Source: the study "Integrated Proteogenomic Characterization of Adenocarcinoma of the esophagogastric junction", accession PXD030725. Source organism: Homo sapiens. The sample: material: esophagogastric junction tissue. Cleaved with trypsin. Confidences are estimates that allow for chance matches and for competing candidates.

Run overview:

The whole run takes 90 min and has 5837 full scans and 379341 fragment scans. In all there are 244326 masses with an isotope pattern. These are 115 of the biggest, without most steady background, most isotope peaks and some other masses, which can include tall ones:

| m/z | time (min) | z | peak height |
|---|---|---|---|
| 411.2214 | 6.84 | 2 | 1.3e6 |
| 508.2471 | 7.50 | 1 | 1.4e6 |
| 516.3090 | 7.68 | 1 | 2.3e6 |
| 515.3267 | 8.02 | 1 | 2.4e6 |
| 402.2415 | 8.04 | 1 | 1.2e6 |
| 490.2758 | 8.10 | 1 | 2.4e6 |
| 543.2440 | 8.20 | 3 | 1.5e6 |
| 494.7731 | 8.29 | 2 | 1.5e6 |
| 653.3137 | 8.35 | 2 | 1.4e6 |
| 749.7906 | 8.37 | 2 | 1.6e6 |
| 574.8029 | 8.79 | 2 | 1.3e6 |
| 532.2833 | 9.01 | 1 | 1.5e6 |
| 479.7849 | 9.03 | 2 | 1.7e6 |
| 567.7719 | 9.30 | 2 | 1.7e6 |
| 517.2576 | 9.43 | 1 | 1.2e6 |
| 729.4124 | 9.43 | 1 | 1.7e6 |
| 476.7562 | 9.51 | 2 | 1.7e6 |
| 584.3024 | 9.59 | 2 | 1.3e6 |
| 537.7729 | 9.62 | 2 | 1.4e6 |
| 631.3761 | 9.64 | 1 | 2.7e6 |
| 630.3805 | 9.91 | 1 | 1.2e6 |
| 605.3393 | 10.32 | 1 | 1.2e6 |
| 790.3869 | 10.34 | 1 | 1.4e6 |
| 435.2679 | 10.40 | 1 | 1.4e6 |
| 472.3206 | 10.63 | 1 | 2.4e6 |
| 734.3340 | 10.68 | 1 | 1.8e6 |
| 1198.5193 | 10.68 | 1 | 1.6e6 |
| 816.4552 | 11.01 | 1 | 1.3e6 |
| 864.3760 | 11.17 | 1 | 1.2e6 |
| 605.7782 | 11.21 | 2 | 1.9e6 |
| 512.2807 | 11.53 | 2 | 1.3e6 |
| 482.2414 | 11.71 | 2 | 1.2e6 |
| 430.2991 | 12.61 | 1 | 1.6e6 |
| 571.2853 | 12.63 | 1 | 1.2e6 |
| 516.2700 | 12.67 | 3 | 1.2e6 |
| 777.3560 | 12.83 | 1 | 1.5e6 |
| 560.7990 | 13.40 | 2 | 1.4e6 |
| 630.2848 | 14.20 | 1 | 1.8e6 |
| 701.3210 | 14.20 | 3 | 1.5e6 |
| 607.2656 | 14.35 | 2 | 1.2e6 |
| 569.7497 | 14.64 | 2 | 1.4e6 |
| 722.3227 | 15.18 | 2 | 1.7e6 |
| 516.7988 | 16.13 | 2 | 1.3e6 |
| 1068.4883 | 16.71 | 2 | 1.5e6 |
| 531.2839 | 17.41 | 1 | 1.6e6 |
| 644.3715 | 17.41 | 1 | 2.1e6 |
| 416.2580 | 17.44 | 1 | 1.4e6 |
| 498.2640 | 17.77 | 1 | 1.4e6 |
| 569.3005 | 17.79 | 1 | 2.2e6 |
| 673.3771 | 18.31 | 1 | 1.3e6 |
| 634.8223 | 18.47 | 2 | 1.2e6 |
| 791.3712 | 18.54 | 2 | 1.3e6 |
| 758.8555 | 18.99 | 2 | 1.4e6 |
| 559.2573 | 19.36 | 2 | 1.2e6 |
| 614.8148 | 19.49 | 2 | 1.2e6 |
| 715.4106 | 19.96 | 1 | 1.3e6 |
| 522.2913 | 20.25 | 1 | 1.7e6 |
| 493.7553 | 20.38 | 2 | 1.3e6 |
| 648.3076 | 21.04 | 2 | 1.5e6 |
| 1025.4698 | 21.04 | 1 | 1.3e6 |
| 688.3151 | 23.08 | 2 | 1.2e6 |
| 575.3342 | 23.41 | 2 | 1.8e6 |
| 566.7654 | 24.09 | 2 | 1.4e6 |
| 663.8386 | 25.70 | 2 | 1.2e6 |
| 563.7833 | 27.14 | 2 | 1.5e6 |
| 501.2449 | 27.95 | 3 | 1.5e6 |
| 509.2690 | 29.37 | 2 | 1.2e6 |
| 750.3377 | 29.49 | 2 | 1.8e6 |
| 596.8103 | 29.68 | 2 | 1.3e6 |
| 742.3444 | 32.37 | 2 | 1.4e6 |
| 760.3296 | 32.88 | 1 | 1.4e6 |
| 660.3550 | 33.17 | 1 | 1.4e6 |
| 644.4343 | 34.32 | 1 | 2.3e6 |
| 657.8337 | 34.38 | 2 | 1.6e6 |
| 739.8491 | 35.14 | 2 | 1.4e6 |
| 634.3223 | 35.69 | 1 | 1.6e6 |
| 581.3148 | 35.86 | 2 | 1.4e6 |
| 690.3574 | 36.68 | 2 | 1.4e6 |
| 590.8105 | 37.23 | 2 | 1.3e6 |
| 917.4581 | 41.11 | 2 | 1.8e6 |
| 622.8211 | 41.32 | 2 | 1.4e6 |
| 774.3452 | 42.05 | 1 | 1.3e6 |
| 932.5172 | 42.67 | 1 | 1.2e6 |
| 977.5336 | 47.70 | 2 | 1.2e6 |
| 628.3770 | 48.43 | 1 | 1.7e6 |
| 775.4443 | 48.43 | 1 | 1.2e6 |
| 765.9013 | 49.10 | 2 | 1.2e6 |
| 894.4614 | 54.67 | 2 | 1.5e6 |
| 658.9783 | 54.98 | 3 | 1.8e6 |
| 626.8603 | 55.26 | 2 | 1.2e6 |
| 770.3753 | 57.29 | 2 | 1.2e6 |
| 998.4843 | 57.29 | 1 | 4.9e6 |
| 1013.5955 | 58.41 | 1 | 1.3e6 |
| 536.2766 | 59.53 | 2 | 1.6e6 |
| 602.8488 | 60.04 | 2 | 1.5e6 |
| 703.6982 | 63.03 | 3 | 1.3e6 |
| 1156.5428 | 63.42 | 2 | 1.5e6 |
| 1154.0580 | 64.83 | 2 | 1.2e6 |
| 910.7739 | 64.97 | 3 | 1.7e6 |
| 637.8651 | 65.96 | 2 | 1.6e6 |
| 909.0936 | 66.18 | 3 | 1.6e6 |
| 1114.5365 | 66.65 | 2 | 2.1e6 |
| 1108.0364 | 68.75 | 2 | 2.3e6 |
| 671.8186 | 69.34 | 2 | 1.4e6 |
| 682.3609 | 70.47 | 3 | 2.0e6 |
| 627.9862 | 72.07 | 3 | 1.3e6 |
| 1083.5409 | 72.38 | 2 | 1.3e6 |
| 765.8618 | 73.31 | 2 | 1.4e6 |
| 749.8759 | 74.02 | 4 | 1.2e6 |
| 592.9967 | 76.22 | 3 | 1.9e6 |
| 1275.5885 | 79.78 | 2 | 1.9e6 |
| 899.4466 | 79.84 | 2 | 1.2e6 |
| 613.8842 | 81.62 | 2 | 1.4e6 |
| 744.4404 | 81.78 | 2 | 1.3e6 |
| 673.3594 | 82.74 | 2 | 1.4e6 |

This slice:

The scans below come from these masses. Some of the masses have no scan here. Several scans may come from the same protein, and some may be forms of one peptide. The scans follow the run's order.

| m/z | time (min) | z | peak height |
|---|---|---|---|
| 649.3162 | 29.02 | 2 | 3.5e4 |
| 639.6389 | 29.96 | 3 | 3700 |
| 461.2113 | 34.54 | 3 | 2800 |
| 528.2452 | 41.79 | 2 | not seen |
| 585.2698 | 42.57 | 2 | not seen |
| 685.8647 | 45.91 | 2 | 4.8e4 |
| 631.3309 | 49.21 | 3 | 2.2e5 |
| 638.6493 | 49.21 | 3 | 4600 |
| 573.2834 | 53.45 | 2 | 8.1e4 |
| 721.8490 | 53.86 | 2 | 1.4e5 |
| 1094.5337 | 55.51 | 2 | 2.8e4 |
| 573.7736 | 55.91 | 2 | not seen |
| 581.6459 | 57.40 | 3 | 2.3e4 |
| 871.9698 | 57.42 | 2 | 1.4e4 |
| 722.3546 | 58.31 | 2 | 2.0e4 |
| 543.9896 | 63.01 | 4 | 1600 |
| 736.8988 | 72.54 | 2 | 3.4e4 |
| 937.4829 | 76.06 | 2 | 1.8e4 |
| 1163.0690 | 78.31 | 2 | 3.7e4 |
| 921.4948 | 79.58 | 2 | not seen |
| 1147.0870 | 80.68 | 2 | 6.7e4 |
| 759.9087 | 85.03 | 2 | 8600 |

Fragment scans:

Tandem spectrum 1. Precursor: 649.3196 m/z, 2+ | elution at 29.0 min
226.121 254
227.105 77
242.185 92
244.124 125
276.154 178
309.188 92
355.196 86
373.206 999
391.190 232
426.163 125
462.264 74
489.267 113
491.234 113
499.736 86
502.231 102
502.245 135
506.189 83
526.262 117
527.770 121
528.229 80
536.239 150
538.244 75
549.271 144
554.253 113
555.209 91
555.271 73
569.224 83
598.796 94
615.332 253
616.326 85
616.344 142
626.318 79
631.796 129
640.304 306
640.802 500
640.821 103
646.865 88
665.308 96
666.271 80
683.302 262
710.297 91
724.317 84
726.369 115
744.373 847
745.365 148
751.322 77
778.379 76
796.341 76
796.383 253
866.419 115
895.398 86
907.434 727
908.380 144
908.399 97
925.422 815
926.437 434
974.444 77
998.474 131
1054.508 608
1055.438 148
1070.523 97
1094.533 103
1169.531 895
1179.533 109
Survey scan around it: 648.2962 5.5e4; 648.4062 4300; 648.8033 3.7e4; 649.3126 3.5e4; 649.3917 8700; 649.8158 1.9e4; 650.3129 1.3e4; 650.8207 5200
Hits:
1) KDFYELEPEK, very strong, 99%
Source protein: Glycogen phosphorylase, brain form (PYGB, P11216)
Labelled peaks: b2+ = 244.124, y2+ = 276.154, y3-H2O+ = 355.196, y3+ = 373.206, int. DFY = 426.163, y4+ = 502.245, a4+ = 526.262, b4+ = 554.253, int. DFYE = 555.209, y5+ = 615.332, precursor-H2O++ = 640.304, precursor-NH3++ = 640.802, b5-NH3+ = 666.271, b5+ = 683.302, y6-H2O+ = 726.369, y6+ = 744.373, b6-H2O+ = 778.379, b6+ = 796.383, y7+ = 907.434, b7-NH3+ = 908.399, b7+ = 925.422, y8+ = 1054.508, y9+ = 1169.531

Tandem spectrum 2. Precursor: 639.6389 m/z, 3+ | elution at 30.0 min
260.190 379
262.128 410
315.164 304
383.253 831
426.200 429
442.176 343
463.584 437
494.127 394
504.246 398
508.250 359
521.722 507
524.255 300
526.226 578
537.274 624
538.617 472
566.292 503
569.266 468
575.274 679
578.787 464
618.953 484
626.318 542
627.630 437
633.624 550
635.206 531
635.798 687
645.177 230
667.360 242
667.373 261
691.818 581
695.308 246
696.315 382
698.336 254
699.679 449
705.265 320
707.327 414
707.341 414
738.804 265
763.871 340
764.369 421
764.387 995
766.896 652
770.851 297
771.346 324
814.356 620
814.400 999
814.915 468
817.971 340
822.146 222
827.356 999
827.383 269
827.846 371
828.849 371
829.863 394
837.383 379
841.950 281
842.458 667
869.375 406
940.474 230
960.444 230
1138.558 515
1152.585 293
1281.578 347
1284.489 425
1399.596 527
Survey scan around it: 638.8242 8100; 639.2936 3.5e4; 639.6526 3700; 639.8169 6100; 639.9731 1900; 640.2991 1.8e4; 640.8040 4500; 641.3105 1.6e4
Hits:
1) TGMTLSGNNTIC[Carbamidomethyl]FHHVK, strong, 90%
Source protein: ARL14 effector protein (ARL14EP, Q8N8R7)
Labelled peaks: b5+ = 504.246, y10-H2O++ = 626.318, y5+ = 667.373, y12-H2O++ = 698.336, y12++ = 707.341, y13++ = 763.871, y13++ isotope = 764.369, y14++ = 814.400, b15-H2O++ = 827.356, y6+ = 827.383, b15-NH3++ = 827.846, y7+ = 940.474, y9-NH3+ = 1138.558

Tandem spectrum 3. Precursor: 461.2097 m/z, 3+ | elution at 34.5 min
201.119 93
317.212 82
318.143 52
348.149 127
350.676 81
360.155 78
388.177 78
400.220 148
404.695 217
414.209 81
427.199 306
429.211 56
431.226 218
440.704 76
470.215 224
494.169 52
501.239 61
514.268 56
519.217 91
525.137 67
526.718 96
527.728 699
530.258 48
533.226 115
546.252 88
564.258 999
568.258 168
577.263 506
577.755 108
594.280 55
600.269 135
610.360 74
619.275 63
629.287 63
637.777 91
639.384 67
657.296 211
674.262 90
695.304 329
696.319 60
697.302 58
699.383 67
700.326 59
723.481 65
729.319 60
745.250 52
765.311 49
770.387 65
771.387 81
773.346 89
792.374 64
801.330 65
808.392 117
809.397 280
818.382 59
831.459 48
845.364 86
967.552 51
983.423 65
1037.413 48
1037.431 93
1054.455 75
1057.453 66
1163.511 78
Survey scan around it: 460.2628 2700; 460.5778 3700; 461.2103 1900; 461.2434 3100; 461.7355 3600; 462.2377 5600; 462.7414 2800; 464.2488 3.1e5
Hits:
1) DIVN[Deamidated]MLMHHDR, very strong, 99%
Source protein: Glycogen phosphorylase, brain form (PYGB, P11216) (or a close relative)
Labelled peaks: a2+ = 201.119, y5++ = 348.149, int. N[Deamidated]ML = 360.155, y6++ = 404.695, y3+ = 427.199, y7++ = 470.215, y8-NH3++ = 519.217, y8++ = 527.728, y4-H2O+ = 546.252, y4+ = 564.258, y9-H2O++ = 568.258, y9++ = 577.263, y5+ = 695.304, y6+ = 808.392, b7+ = 818.382, y8-NH3+ = 1037.431, y8+ = 1054.455

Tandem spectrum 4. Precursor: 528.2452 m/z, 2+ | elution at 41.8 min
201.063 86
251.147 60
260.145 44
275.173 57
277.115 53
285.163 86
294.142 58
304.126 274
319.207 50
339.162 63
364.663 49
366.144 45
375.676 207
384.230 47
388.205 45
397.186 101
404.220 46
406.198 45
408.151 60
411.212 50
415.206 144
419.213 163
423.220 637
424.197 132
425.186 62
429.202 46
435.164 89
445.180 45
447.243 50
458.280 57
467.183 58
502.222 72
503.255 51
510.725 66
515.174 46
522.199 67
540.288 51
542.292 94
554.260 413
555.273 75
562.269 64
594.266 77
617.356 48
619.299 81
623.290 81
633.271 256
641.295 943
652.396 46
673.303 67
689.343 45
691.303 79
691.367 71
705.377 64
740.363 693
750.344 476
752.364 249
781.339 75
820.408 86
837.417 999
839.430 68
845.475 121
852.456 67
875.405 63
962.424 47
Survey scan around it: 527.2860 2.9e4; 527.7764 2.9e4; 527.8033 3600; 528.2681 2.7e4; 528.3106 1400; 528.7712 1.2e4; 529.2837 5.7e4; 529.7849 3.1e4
Hits:
1) W[Dioxidation]PVSMFEK, strong, 90%
Source protein: Glycogen phosphorylase, brain form (PYGB, P11216)
Labelled peaks: b3-H2O+ = 397.186, y3-NH3+ = 406.198, b3+ = 415.206, y7++ = 419.213, y3+ = 423.220, b4+ = 502.222, y4+ = 554.260, int. PVSMF = 562.269, y5-H2O+ = 623.290, b5+ = 633.271, y5+ = 641.295, y6+ = 740.363, y7+ = 837.417

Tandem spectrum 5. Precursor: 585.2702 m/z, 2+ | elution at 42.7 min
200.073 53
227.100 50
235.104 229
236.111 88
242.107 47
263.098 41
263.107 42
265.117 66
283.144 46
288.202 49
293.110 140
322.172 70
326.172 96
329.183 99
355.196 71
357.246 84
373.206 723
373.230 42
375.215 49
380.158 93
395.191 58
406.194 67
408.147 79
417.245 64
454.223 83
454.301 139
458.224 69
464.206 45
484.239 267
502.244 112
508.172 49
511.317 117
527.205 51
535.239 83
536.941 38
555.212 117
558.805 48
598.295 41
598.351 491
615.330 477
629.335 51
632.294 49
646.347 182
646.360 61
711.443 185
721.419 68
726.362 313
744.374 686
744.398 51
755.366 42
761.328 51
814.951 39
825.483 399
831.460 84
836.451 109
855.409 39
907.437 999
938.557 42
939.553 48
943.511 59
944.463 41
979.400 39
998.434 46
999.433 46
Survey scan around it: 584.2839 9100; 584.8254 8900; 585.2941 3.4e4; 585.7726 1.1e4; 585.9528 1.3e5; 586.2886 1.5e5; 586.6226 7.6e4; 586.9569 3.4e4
Relative to scan 1, this peptide measures about 128.10 Da lighter. Recurring here: that scan's y3+, y4+, y5+, y6+ and y7+. Moved by the same mass: that scan's b5+ to 555.212 (b4+ here).
Hits:
1) DFYELEPEK, very strong, 99%
Source protein: Glycogen phosphorylase, brain form (PYGB, P11216)
Labelled peaks: int. EP = 227.100, a2+ = 235.104, b2+ = 263.107, int. YE-CO = 265.117, int. YE = 293.110, y3-H2O+ = 355.196, y3+ = 373.206, int. YEL = 406.194, y7++ = 454.223, y4-H2O+ = 484.239, y4+ = 502.244, int. YELE = 535.239, b4+ = 555.212, y5+ = 615.330, y6-H2O+ = 726.362, y6+ = 744.374, y7+ = 907.437

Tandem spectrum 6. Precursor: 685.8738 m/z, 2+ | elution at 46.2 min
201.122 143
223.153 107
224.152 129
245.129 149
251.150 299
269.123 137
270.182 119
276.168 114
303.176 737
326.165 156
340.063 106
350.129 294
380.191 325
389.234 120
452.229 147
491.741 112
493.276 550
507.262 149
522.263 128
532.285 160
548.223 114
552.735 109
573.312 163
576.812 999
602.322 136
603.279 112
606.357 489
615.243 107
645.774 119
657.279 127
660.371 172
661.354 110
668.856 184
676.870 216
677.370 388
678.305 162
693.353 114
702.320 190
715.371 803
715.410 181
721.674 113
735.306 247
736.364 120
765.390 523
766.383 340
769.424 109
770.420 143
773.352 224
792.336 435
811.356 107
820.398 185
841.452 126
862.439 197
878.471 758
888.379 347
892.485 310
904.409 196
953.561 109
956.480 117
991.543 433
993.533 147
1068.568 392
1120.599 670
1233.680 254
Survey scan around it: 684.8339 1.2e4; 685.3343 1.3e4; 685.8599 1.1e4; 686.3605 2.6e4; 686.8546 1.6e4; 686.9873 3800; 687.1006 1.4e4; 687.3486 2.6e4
Hits:
1) HLEIIYAIN[Deamidated]QR, very strong, 99%
Source protein: Glycogen phosphorylase, brain form (PYGB, P11216)
Labelled peaks: a2+ = 223.153, b2+ = 251.150, y2+ = 303.176, b3+ = 380.191, b4+ = 493.276, y5+ = 602.322, b5+ = 606.357, precursor-H2O++ = 676.870, precursor-NH3++ = 677.370, y6+ = 765.390, b6+ = 769.424, y7+ = 878.471, y8+ = 991.543, b9+ = 1068.568, y9+ = 1120.599, y10+ = 1233.680

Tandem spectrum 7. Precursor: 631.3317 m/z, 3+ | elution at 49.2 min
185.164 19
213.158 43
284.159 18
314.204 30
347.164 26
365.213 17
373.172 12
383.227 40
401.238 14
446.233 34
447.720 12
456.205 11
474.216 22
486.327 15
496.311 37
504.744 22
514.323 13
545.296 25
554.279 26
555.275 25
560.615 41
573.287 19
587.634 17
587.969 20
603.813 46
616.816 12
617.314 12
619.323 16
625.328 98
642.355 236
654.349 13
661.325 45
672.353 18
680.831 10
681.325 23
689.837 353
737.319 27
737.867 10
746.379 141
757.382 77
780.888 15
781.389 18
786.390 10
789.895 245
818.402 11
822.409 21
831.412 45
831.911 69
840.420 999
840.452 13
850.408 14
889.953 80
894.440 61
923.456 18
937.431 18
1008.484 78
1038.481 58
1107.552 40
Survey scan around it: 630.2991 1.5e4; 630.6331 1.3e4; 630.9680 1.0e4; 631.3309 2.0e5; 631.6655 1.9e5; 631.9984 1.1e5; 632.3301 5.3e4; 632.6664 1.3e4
Hits:
1) LVTSIGDVVNHDPVVGDR, very strong, 99%
Source protein: Glycogen phosphorylase, brain form (PYGB, P11216)
Labelled peaks: a2+ = 185.164, b2+ = 213.158, b3+ = 314.204, y3+ = 347.164, int. SIGD = 373.172, b4-H2O+ = 383.227, b4+ = 401.238, y4+ = 446.233, y8++ = 447.720, a5+ = 486.327, b5-H2O+ = 496.311, y9++ = 504.744, b5+ = 514.323, y5+ = 545.296, y10++ = 554.279, y16+++ = 560.615, y11++ = 603.813, b12-H2O++ = 616.816, b12-NH3++ = 617.314, precursor-H2O+++ = 625.328, y6+ = 642.355, y12++ = 661.325, y13-H2O++ = 680.831, y13-NH3++ = 681.325, y13++ = 689.837, y14-NH3++ = 737.867, y14++ = 746.379, y7+ = 757.382, y15-H2O++ = 780.888, y15-NH3++ = 781.389, y15++ = 789.895, y16-H2O++ = 831.412, y16-NH3++ = 831.911, y16++ = 840.420, y17++ = 889.953, y8+ = 894.440, y9+ = 1008.484, y10+ = 1107.552

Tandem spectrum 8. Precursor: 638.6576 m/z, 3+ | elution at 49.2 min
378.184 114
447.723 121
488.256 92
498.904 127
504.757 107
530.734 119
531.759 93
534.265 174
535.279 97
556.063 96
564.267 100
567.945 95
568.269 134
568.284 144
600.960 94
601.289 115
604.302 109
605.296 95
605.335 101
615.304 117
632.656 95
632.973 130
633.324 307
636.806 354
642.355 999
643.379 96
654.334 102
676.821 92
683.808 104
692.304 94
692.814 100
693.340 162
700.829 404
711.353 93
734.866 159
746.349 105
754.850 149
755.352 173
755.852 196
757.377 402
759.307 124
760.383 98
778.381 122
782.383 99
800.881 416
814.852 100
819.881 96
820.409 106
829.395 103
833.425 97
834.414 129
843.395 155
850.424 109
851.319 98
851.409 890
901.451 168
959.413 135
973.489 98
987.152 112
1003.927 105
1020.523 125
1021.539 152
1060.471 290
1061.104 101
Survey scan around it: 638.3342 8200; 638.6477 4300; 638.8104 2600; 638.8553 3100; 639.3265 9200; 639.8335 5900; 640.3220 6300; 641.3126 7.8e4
Hits:
1) LVTSIGDVVNHDPVVGDR with a sodium ion in place of a proton (+21.982 Da); the site is not settled, weak, 40%
Source protein: Glycogen phosphorylase, brain form (PYGB, P11216), if the peptide is right
Labelled peaks: y8++ = 447.723, y17+++ = 600.960, precursor-H2O+++ = 632.656, precursor-NH3+++ = 632.973, b12++ = 636.806, y6+ = 642.355, b13-NH3++ = 676.821, y13-NH3++ = 692.304, y13++ = 700.829, b14++ = 734.866, y7+ = 757.377, y15++ = 800.881, y16++ = 851.409, b10+ = 1020.523

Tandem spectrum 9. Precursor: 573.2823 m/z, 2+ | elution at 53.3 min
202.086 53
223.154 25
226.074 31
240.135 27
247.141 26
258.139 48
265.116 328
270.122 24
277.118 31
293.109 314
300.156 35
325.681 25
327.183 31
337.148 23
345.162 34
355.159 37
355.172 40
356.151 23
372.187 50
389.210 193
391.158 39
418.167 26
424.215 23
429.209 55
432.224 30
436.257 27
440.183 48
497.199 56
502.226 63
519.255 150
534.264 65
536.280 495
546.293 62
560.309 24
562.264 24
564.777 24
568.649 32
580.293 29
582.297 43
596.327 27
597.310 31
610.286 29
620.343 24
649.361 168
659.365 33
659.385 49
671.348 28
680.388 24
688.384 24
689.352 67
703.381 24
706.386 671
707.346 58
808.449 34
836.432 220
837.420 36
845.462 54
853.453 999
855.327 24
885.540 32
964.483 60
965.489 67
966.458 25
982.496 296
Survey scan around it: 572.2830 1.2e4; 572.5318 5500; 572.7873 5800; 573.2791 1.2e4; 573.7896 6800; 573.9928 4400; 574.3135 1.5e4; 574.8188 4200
Hits:
1) YEFGIFNQK, very strong, 99%
Source protein: Glycogen phosphorylase, brain form (PYGB, P11216) (or a close relative)
Labelled peaks: y2-NH3+ = 258.139, a2+ = 265.116, int. EF = 277.118, b2+ = 293.109, y3-NH3+ = 372.187, y3+ = 389.210, int. GIFN = 432.224, b3+ = 440.183, b4+ = 497.199, y4-NH3+ = 519.255, y4+ = 536.280, precursor-NH3++ = 564.777, b5+ = 610.286, y5+ = 649.361, y6-NH3+ = 689.352, y6+ = 706.386, y7-NH3+ = 836.432, y7+ = 853.453, y8-H2O+ = 964.483, y8-H2O+ isotope = 965.489, y8+ = 982.496

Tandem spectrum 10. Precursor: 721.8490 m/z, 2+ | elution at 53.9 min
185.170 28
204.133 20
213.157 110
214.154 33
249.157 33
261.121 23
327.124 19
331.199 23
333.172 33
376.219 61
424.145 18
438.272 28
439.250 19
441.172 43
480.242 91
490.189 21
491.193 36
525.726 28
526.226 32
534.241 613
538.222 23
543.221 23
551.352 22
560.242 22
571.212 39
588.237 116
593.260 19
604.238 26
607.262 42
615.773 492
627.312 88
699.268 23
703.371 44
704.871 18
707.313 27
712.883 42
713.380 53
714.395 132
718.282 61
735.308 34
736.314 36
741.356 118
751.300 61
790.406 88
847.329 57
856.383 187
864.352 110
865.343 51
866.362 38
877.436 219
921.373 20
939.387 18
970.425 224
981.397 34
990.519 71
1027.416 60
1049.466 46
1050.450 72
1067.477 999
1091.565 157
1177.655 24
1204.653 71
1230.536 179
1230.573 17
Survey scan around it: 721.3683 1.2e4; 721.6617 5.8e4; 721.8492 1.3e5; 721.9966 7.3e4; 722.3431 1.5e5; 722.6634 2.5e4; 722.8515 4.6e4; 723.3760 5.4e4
Hits:
1) VLYPNDNFFEGK, very strong, 99%
Source protein: Glycogen phosphorylase, brain form (PYGB, P11216) (or a close relative)
Labelled peaks: y2+ = 204.133, b2+ = 213.157, int. YP = 261.121, y3+ = 333.172, b3+ = 376.219, int. PNDN = 441.172, y4+ = 480.242, int. YPND = 490.189, y9-NH3++ = 525.726, y9-NH3++ isotope = 526.226, y9++ = 534.241, int. PNDNF = 588.237, y10-NH3++ = 607.262, y10++ = 615.773, y5+ = 627.312, int. PNDNFF = 735.308, y6+ = 741.356, y7+ = 856.383, y8+ = 970.425, y9-H2O+ = 1049.466, y9-NH3+ = 1050.450, y9+ = 1067.477, y10+ = 1230.536

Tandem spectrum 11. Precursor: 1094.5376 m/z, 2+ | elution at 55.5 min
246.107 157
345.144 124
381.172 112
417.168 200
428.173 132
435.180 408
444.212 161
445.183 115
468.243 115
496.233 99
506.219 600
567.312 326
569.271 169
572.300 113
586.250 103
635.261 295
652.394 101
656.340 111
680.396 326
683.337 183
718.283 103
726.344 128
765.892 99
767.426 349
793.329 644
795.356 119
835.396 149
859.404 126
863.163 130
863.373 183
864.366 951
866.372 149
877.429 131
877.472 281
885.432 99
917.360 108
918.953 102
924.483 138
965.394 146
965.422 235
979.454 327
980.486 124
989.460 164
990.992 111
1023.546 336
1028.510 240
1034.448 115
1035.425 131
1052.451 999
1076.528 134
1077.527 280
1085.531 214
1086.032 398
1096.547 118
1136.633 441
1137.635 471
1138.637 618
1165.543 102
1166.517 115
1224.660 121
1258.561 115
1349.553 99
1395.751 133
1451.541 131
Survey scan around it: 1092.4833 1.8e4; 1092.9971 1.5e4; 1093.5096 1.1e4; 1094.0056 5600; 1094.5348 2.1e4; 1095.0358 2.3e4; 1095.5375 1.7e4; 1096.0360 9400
Hits:
1) VIPAADLSQQISTAGTEASGTGN, very strong, 99%
Source protein: Glycogen phosphorylase, brain form (PYGB, P11216)
Labelled peaks: int. SGT = 246.107, y5-H2O+ = 417.168, y5+ = 435.180, int. PAADL = 468.243, y6+ = 506.219, b6+ = 567.312, y7+ = 635.261, b7+ = 680.396, b8+ = 767.426, y9+ = 793.329, y10+ = 864.366, b9-H2O+ = 877.472, y11+ = 965.422, b10+ = 1023.546, y12-H2O+ = 1034.448, y12-NH3+ = 1035.425, y12+ = 1052.451, precursor-H2O++ = 1085.531, precursor-NH3++ = 1086.032, b11+ = 1136.633, b11+ isotope = 1137.635, b11+ 2nd isotope = 1138.637, y13+ = 1165.543, b14+ = 1395.751

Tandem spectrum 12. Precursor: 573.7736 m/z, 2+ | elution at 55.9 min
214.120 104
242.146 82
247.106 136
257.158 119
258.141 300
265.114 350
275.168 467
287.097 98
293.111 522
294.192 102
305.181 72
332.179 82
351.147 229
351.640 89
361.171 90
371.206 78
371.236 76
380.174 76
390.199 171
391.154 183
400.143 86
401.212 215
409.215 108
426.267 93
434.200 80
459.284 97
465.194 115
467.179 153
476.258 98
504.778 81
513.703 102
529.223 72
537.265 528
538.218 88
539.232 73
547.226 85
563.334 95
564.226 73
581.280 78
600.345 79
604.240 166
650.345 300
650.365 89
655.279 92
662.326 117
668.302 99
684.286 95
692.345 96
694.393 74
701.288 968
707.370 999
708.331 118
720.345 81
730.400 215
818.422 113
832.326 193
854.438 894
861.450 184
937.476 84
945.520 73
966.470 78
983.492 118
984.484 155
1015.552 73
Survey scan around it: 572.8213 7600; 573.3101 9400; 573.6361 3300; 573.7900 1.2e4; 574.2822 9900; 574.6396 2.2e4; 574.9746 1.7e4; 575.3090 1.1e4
Compared with scan 9, this peptide measures about 0.98 Da heavier. Shared peaks include scan 9's b2+. Shifted by that mass: that scan's y3+ to 390.199, y4+ to 537.265, y5+ to 650.345, y6+ to 707.370, y7+ to 854.438.
Hits:
1) YEFGIFN[Deamidated]QK, very strong, 98%
Source protein: Glycogen phosphorylase, brain form (PYGB, P11216) (or a close relative)
Labelled peaks: y2-H2O+ = 257.158, y2-NH3+ = 258.141, a2+ = 265.114, y2+ = 275.168, b2+ = 293.111, y3+ = 390.199, y4+ = 537.265, y5+ = 650.345, y6+ = 707.370, y7+ = 854.438, y8-NH3+ = 966.470, y8+ = 983.492

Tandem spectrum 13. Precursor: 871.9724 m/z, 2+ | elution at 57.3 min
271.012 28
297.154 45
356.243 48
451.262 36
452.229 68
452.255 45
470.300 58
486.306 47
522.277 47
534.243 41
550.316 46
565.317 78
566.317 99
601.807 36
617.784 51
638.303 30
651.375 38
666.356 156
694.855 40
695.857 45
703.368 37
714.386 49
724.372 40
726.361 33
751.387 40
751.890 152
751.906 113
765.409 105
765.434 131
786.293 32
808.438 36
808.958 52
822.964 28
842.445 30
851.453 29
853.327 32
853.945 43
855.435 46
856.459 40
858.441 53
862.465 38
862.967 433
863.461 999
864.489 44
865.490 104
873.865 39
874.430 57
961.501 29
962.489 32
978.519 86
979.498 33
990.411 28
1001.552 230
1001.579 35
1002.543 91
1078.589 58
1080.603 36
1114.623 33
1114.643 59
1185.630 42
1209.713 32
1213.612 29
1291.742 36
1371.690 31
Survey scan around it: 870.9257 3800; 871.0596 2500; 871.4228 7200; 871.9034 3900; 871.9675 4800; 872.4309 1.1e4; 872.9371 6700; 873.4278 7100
Hits:
1) QLLNC[Carbamidomethyl]LHVVTLYNR, very strong, 99%
Source protein: Glycogen phosphorylase, brain form (PYGB, P11216)
Labelled peaks: b4-H2O+ = 451.262, y3+ = 452.229, b4-NH3+ = 452.255, y4+ = 565.317, y5+ = 666.356, y11++ = 694.855, b6-H2O+ = 724.372, y12++ = 751.387, y6+ = 765.434, precursor-H2O++ = 862.967, precursor-NH3++ = 863.461, y7+ = 864.489, b8-NH3+ = 961.501, b8+ = 978.519, y8+ = 1001.552, y9+ = 1114.643, b11+ = 1291.742, y11-NH3+ = 1371.690

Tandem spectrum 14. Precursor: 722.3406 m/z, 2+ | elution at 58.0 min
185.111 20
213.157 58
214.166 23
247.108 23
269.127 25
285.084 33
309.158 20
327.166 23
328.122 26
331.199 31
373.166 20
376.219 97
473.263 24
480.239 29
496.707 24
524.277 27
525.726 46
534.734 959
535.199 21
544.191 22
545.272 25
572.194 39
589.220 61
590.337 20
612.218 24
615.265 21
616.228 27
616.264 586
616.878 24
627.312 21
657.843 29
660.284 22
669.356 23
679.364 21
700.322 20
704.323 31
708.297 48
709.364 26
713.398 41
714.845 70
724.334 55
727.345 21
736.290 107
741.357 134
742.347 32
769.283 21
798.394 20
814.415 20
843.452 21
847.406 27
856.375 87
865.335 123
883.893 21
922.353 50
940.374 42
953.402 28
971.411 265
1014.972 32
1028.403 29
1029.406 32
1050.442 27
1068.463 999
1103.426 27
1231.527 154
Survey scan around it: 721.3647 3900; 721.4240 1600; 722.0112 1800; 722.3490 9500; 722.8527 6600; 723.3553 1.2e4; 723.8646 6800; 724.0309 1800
Against scan 10, this peptide measures about 0.98 Da heavier. Shared peaks include that scan's b2+, b3+, y4+, y5+, y6+ and y7+. Moved by the same mass, divided by the ion's charge: that scan's y8+ to 971.411, y9+ to 1068.463, y9++ to 534.734, y10+ to 1231.527, y10++ to 616.264.
Hits:
1) VLYPN[Deamidated]DNFFEGK, very strong, 99%
Source protein: Glycogen phosphorylase, brain form (PYGB, P11216) (or a close relative)
Labelled peaks: b2+ = 213.157, b3+ = 376.219, y4+ = 480.239, y9-H2O++ = 525.726, y9++ = 534.734, int. PN[Deamidated]DNF = 589.220, y10++ = 616.264, y5+ = 627.312, y6-NH3+ = 724.334, int. PN[Deamidated]DNFF = 736.290, y6+ = 741.357, y7+ = 856.375, y8-H2O+ = 953.402, y8+ = 971.411, y9-H2O+ = 1050.442, y9+ = 1068.463, y10+ = 1231.527

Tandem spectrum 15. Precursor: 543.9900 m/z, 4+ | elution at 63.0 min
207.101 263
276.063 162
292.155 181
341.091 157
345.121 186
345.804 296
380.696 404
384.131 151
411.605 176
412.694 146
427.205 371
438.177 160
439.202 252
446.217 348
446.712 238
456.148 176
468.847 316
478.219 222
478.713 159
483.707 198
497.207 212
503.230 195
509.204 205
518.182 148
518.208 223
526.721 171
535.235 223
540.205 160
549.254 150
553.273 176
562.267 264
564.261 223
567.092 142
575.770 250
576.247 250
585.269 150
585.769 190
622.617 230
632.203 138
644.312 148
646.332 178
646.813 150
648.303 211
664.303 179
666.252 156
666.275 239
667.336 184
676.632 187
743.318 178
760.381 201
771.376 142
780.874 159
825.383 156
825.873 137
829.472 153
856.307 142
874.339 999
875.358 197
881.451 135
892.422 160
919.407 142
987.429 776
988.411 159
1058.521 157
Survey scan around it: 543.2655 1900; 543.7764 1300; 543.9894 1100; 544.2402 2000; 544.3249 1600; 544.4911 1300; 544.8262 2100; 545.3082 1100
Hits:
1) EPDC[Carbamidomethyl]FKDIVNMLM[Oxidation]HHDR, moderate, 75%
2) EPDC[Carbamidomethyl]FKDIVNM[Oxidation]LMHHDR, very weak, 10%
The doubt is over which residue is modified.
Source protein: Glycogen phosphorylase, brain form (PYGB, P11216)
Labelled peaks, assuming the first: y6-CH4SO++ = 380.696, y6++ = 412.694, y3+ = 427.205, y7-CH4SO++ = 446.217, y7++ = 478.219, y8-NH3++ = 526.721, y8++ = 535.235, y4+ = 564.261, y9-H2O++ = 575.770, y6-CH4SO+ = 760.381, b7-H2O+ = 874.339, b8-H2O+ = 987.429, b8-NH3+ = 988.411

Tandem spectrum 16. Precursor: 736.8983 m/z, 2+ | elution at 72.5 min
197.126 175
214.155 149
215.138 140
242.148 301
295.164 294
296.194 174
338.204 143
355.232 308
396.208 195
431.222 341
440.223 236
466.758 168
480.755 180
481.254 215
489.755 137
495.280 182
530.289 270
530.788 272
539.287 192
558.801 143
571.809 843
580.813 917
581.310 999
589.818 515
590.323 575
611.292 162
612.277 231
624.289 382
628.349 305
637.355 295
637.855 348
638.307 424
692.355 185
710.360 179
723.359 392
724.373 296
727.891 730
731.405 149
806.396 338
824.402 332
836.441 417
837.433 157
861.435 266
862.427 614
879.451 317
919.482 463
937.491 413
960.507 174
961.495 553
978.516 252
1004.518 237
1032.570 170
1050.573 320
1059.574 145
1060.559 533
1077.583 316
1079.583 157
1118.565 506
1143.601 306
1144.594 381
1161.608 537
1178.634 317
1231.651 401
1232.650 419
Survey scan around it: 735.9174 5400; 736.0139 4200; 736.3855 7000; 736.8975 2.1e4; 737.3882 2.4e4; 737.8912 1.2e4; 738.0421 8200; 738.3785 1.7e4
Against scan 13, this peptide measures about 270.15 Da lighter. Recurring here: scan 13's b8+. Moved by the same mass: scan 13's y4+ to 295.164 (y2+ here), y5+ to 396.208 (y3+ here), y6+ to 495.280 (y4+ here), y8+ to 731.405 (y6+ here).
Hits:
1) QLLNC[Carbamidomethyl]LHVVTLY, very strong, 99%
Source protein: Glycogen phosphorylase, brain form (PYGB, P11216)
Labelled peaks: int. TL-H2O = 197.126, a2+ = 214.155, int. TL = 215.138, b2+ = 242.148, y2+ = 295.164, b3-NH3+ = 338.204, b3+ = 355.232, y3+ = 396.208, b7-H2O++ = 431.222, b7++ = 440.223, b8-H2O++ = 480.755, b8-NH3++ = 481.254, b8++ = 489.755, y4+ = 495.280, b9-H2O++ = 530.289, b9-NH3++ = 530.788, b9++ = 539.287, b10-H2O++ = 580.813, b10-NH3++ = 581.310, b10++ = 589.818, b10++ isotope = 590.323, b5-H2O+ = 611.292, b5-NH3+ = 612.277, b11-H2O++ = 637.355, b11-NH3++ = 637.855, b6-H2O+ = 724.373, precursor-H2O++ = 727.891, y6+ = 731.405, b7-H2O+ = 861.435, b7-NH3+ = 862.427, b7+ = 879.451, b8-H2O+ = 960.507, b8-NH3+ = 961.495, b8+ = 978.516, y8+ = 1004.518, b9-H2O+ = 1059.574, b9-NH3+ = 1060.559, b9+ = 1077.583, y9+ = 1118.565, b10-NH3+ = 1161.608, b10+ = 1178.634, y10+ = 1231.651, y10+ isotope = 1232.650

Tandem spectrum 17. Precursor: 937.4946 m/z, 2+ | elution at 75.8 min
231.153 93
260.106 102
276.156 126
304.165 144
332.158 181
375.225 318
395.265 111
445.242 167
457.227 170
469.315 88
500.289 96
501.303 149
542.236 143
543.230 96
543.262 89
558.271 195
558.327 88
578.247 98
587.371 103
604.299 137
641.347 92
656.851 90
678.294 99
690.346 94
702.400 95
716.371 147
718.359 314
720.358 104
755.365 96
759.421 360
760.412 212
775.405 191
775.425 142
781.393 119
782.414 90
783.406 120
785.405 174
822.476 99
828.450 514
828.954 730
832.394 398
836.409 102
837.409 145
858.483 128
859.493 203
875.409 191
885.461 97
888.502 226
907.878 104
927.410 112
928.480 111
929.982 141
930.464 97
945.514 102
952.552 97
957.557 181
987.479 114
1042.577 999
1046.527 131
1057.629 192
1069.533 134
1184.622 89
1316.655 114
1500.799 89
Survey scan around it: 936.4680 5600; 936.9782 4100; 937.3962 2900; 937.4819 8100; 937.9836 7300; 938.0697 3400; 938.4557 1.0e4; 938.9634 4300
Hits:
1) W[Dioxidation]LLLC[Carbamidomethyl]NPGLADTIVEK, strong, 90%
Source protein: Glycogen phosphorylase, brain form (PYGB, P11216)
Labelled peaks: y2+ = 276.156, a2+ = 304.165, b2+ = 332.158, y3+ = 375.225, b3+ = 445.242, int. LLLC[Carbamidomethyl] = 500.289, b4+ = 558.327, b5+ = 718.359, y7+ = 775.425, y15++ = 828.450, y15++ isotope = 828.954, b6+ = 832.394, y8+ = 888.502, precursor-H2O++ = 928.480, y9+ = 945.514, y10+ = 1042.577, y12+ = 1316.655

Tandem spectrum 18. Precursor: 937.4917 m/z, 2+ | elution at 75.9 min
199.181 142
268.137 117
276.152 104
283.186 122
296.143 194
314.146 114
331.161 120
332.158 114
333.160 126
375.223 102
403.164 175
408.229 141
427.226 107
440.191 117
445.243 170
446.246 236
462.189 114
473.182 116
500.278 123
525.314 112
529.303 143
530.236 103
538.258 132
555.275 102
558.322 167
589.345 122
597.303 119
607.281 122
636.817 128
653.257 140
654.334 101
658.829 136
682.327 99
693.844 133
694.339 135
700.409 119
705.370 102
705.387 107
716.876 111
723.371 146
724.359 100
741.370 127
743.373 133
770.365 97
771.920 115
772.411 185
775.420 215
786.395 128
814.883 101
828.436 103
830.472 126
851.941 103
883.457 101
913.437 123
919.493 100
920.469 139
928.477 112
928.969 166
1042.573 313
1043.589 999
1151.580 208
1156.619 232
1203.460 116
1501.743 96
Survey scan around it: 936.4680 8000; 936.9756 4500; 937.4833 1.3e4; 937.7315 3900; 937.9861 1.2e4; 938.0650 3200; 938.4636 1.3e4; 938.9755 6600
Same precursor as scan 17 and at about the same time. The peaks in common include that scan's b2+, b3+, b4+, y2+, y3+, y7+ and y10+.
Hits:
1) W[Dioxidation]LLLC[Carbamidomethyl]NPGLADTIVEK, strong, 85%
Source protein: Glycogen phosphorylase, brain form (PYGB, P11216)
Labelled peaks: y2+ = 276.152, b2-H2O+ = 314.146, b2+ = 332.158, y3+ = 375.223, b3-H2O+ = 427.226, b3+ = 445.243, int. PGLADT = 555.275, b4+ = 558.322, y5+ = 589.345, y12++ = 658.829, y14++ = 771.920, y7+ = 775.420, precursor-H2O++ = 928.477, precursor-NH3++ = 928.969, y10+ = 1042.573, y11+ = 1156.619

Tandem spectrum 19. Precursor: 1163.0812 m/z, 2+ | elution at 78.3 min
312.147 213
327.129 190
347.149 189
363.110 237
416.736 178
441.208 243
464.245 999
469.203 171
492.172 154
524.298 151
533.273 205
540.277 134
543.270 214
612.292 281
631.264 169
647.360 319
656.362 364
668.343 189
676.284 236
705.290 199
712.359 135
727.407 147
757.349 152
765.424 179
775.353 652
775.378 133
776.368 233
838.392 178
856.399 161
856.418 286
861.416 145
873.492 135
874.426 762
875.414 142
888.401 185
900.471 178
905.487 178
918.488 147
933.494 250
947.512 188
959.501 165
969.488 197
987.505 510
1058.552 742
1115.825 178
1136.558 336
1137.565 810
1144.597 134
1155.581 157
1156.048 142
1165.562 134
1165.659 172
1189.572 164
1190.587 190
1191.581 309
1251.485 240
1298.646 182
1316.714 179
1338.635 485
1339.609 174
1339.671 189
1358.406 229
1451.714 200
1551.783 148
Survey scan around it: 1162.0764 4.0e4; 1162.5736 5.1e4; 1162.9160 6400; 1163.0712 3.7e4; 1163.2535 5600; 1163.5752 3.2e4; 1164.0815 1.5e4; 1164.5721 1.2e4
Hits:
1) W[Dioxidation]LDTQVVLAMPYDTPVPGYK, very weak, 35%
Source protein: Glycogen phosphorylase, brain form (PYGB, P11216), if the peptide is right
Labelled peaks: y4+ = 464.245, b5+ = 676.284, b6-H2O+ = 757.349, b6+ = 775.353, b7-H2O+ = 856.418, b7+ = 874.426, b8-H2O+ = 969.488, b8+ = 987.505, b9+ = 1058.552, y10+ = 1136.558, b10+ = 1189.572, y12+ = 1338.635, y13+ = 1451.714

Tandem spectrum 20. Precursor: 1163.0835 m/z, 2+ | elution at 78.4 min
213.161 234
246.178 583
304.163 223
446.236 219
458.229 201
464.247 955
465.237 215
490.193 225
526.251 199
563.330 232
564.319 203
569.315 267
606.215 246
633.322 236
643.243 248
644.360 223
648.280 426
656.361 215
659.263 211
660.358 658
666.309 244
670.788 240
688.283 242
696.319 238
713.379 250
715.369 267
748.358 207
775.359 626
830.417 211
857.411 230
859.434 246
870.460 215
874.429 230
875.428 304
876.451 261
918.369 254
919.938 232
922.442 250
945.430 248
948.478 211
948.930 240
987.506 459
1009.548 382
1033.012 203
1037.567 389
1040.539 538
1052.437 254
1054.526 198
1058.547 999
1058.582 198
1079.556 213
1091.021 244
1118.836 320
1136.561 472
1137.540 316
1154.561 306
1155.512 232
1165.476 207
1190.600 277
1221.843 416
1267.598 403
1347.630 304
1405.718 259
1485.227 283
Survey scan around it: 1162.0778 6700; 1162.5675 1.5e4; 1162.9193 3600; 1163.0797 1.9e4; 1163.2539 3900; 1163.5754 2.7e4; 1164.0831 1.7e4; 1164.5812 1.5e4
Hits:
1) W[Dioxidation]LDTQVVLAMPYDTPVPGYK, very weak, 35%
Source protein: Glycogen phosphorylase, brain form (PYGB, P11216), if the peptide is right
Labelled peaks: a2+ = 304.163, y4-H2O+ = 446.236, y4+ = 464.247, b5-NH3+ = 659.263, y6+ = 660.358, b6+ = 775.359, b7-NH3+ = 857.411, b7+ = 874.429, y8+ = 876.451, b8+ = 987.506, b9-H2O+ = 1040.539, b9+ = 1058.547, y10+ = 1136.561, precursor-NH3++ = 1154.561, y11+ = 1267.598

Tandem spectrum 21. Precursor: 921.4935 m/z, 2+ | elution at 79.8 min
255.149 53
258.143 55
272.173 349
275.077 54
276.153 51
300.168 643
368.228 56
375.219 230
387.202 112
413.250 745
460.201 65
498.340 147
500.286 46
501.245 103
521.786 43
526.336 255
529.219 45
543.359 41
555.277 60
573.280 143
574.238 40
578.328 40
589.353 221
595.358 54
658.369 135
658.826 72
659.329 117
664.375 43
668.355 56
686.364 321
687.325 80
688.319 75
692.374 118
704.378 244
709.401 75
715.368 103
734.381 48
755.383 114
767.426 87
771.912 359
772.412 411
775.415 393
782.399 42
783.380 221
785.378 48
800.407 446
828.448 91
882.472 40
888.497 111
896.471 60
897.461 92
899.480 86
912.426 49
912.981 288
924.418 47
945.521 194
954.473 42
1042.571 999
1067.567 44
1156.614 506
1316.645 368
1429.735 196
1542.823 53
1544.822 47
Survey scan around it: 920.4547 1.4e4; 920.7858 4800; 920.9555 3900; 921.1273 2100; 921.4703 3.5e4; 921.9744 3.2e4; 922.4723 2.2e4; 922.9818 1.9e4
Relative to scan 18, this peptide measures about 32.00 Da lighter. The peaks in common include that scan's y2+, y3+, y5+, y7+, y10+, y11+, y12++ and y14++. Moved by the same mass: scan 18's b2+ to 300.168, b3+ to 413.250, b4+ to 526.336.
Hits:
1) WLLLC[Carbamidomethyl]NPGLADTIVEK, very strong, 99%
Source protein: Glycogen phosphorylase, brain form (PYGB, P11216)
Labelled peaks: y2-H2O+ = 258.143, a2+ = 272.173, int. C[Carbamidomethyl]N = 275.077, y2+ = 276.153, b2+ = 300.168, y3+ = 375.219, int. LLC[Carbamidomethyl] = 387.202, b3+ = 413.250, a4+ = 498.340, int. LLLC[Carbamidomethyl] = 500.286, int. LLC[Carbamidomethyl]N = 501.245, y10++ = 521.786, b4+ = 526.336, int. PGLADT = 555.277, y5+ = 589.353, a5+ = 658.369, y12++ = 658.826, y12++ isotope = 659.329, b5-H2O+ = 668.355, b5+ = 686.364, y6+ = 704.378, y13++ = 715.368, y14++ = 771.912, a6+ = 772.412, y7+ = 775.415, b6-H2O+ = 782.399, b6-NH3+ = 783.380, b6+ = 800.407, y15++ = 828.448, y8+ = 888.497, b7+ = 897.461, precursor-NH3++ = 912.981, y9+ = 945.521, b8+ = 954.473, y10+ = 1042.571, b9+ = 1067.567, y11+ = 1156.614, y12+ = 1316.645, y13+ = 1429.735, y14+ = 1542.823

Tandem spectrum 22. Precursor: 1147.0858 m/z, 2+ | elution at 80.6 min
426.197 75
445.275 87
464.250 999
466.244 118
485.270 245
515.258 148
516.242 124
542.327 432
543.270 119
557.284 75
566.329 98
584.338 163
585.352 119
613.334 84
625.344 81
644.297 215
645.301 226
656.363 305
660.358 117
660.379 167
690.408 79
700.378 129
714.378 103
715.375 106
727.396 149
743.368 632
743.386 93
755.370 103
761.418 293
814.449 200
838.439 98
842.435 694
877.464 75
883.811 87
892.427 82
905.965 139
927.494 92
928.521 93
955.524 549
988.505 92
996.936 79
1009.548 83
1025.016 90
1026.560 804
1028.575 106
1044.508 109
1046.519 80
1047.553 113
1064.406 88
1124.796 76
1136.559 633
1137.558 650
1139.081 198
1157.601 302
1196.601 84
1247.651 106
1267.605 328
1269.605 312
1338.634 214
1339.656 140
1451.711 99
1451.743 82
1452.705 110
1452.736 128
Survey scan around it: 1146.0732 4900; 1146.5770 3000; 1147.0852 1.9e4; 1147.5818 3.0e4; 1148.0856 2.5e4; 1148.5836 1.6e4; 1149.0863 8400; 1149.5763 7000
Hits:
1) WLDTQVVLAMPYDTPVPGYK, very strong, 99%
Source protein: Glycogen phosphorylase, brain form (PYGB, P11216)
Labelled peaks: y4+ = 464.250, b4+ = 516.242, b5+ = 644.297, y6+ = 660.379, a6+ = 715.375, b6+ = 743.368, y7+ = 761.418, a7+ = 814.449, b7+ = 842.435, b8+ = 955.524, y18-H2O++ = 988.505, b9-NH3+ = 1009.548, b9+ = 1026.560, y10+ = 1136.559, y10+ isotope = 1137.558, b10+ = 1157.601, y11+ = 1267.605, y12+ = 1338.634, y13+ = 1451.711, y13+ isotope = 1452.705

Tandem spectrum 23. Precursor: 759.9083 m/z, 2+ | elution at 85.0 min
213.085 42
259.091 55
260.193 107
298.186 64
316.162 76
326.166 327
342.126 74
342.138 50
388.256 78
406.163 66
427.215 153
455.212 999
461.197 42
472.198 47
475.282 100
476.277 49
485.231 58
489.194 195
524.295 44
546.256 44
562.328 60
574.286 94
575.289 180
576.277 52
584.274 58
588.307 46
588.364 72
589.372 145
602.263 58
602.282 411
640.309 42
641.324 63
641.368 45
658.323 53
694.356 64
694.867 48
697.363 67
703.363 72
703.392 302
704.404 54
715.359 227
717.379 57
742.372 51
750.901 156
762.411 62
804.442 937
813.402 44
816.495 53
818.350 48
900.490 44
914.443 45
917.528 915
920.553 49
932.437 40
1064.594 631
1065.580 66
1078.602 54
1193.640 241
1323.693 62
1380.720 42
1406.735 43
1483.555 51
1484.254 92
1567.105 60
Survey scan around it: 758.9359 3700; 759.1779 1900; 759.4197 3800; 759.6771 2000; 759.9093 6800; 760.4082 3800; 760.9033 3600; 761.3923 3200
Hits:
1) [Delta:H(2)C(2)]-IGEEFLTDLSQLK, strong, 85%
Source protein: Glycogen phosphorylase, brain form (PYGB, P11216)
Labelled peaks: int. EE = 259.091, y2+ = 260.193, b3+ = 326.166, y3+ = 388.256, a4+ = 427.215, b4+ = 455.212, y4+ = 475.282, y9-NH3++ = 524.295, a5+ = 574.286, b5-H2O+ = 584.274, y10-H2O++ = 588.307, y5+ = 588.364, b5+ = 602.282, b6-H2O+ = 697.363, y6+ = 703.392, b6+ = 715.359, precursor-H2O++ = 750.901, y7+ = 804.442, y8-NH3+ = 900.490, y8+ = 917.528, y9+ = 1064.594, y10+ = 1193.640

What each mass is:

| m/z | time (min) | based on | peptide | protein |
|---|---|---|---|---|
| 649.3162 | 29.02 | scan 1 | KDFYELEPEK | PYGB |
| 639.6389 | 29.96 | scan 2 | TGMTLSGNNTIC[Carbamidomethyl]FHHVK | ARL14EP |
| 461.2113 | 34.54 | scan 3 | DIVN[Deamidated]MLMHHDR | PYGB (or a close relative) |
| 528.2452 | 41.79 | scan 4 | W[Dioxidation]PVSMFEK | PYGB |
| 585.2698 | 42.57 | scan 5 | DFYELEPEK | PYGB |
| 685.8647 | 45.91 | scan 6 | HLEIIYAIN[Deamidated]QR | PYGB |
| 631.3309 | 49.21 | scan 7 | LVTSIGDVVNHDPVVGDR | PYGB |
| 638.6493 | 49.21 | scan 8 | LVTSIGDVVNHDPVVGDR and a sodium ion in place of a proton (+21.982 Da), position not fixed by the fragments (only a guess) | PYGB, if the peptide is right |
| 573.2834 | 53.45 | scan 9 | YEFGIFNQK | PYGB (or a close relative) |
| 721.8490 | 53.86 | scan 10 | VLYPNDNFFEGK | PYGB (or a close relative) |
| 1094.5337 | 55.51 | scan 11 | VIPAADLSQQISTAGTEASGTGN | PYGB |
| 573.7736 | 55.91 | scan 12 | YEFGIFN[Deamidated]QK | PYGB (or a close relative) |
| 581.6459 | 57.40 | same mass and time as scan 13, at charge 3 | QLLNC[Carbamidomethyl]LHVVTLYNR | PYGB |
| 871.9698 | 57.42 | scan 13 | QLLNC[Carbamidomethyl]LHVVTLYNR | PYGB |
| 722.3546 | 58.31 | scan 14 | VLYPN[Deamidated]DNFFEGK | PYGB (or a close relative) |
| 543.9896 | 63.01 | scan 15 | EPDC[Carbamidomethyl]FKDIVNMLM[Oxidation]HHDR (site uncertain) | PYGB |
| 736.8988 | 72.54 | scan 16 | QLLNC[Carbamidomethyl]LHVVTLY | PYGB |
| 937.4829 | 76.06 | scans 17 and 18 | W[Dioxidation]LLLC[Carbamidomethyl]NPGLADTIVEK | PYGB |
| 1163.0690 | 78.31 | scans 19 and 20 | W[Dioxidation]LDTQVVLAMPYDTPVPGYK (only a guess) | PYGB, if the peptide is right |
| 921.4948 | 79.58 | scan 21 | WLLLC[Carbamidomethyl]NPGLADTIVEK | PYGB |
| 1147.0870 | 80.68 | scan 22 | WLDTQVVLAMPYDTPVPGYK | PYGB |
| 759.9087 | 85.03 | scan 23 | [Delta:H(2)C(2)]-IGEEFLTDLSQLK | PYGB |

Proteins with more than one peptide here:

- Scans 1, 3, 4, 5, 6, 7, 9, 10, 11, 12, 13, 14, 15, 16, 17, 18, 21, 22 and 23: 15 peptides of Glycogen phosphorylase, brain form (PYGB, P11216). These scans cover residues 162-170, 216-235, 279-290, 388-395, 400-410, 470-479, 492-520, 577-590, 623-640, 657-679 and 755-771 of its 843 residues. 3 of the peptides could also come from a close relative. Scans 8, 19 and 20 may belong here too.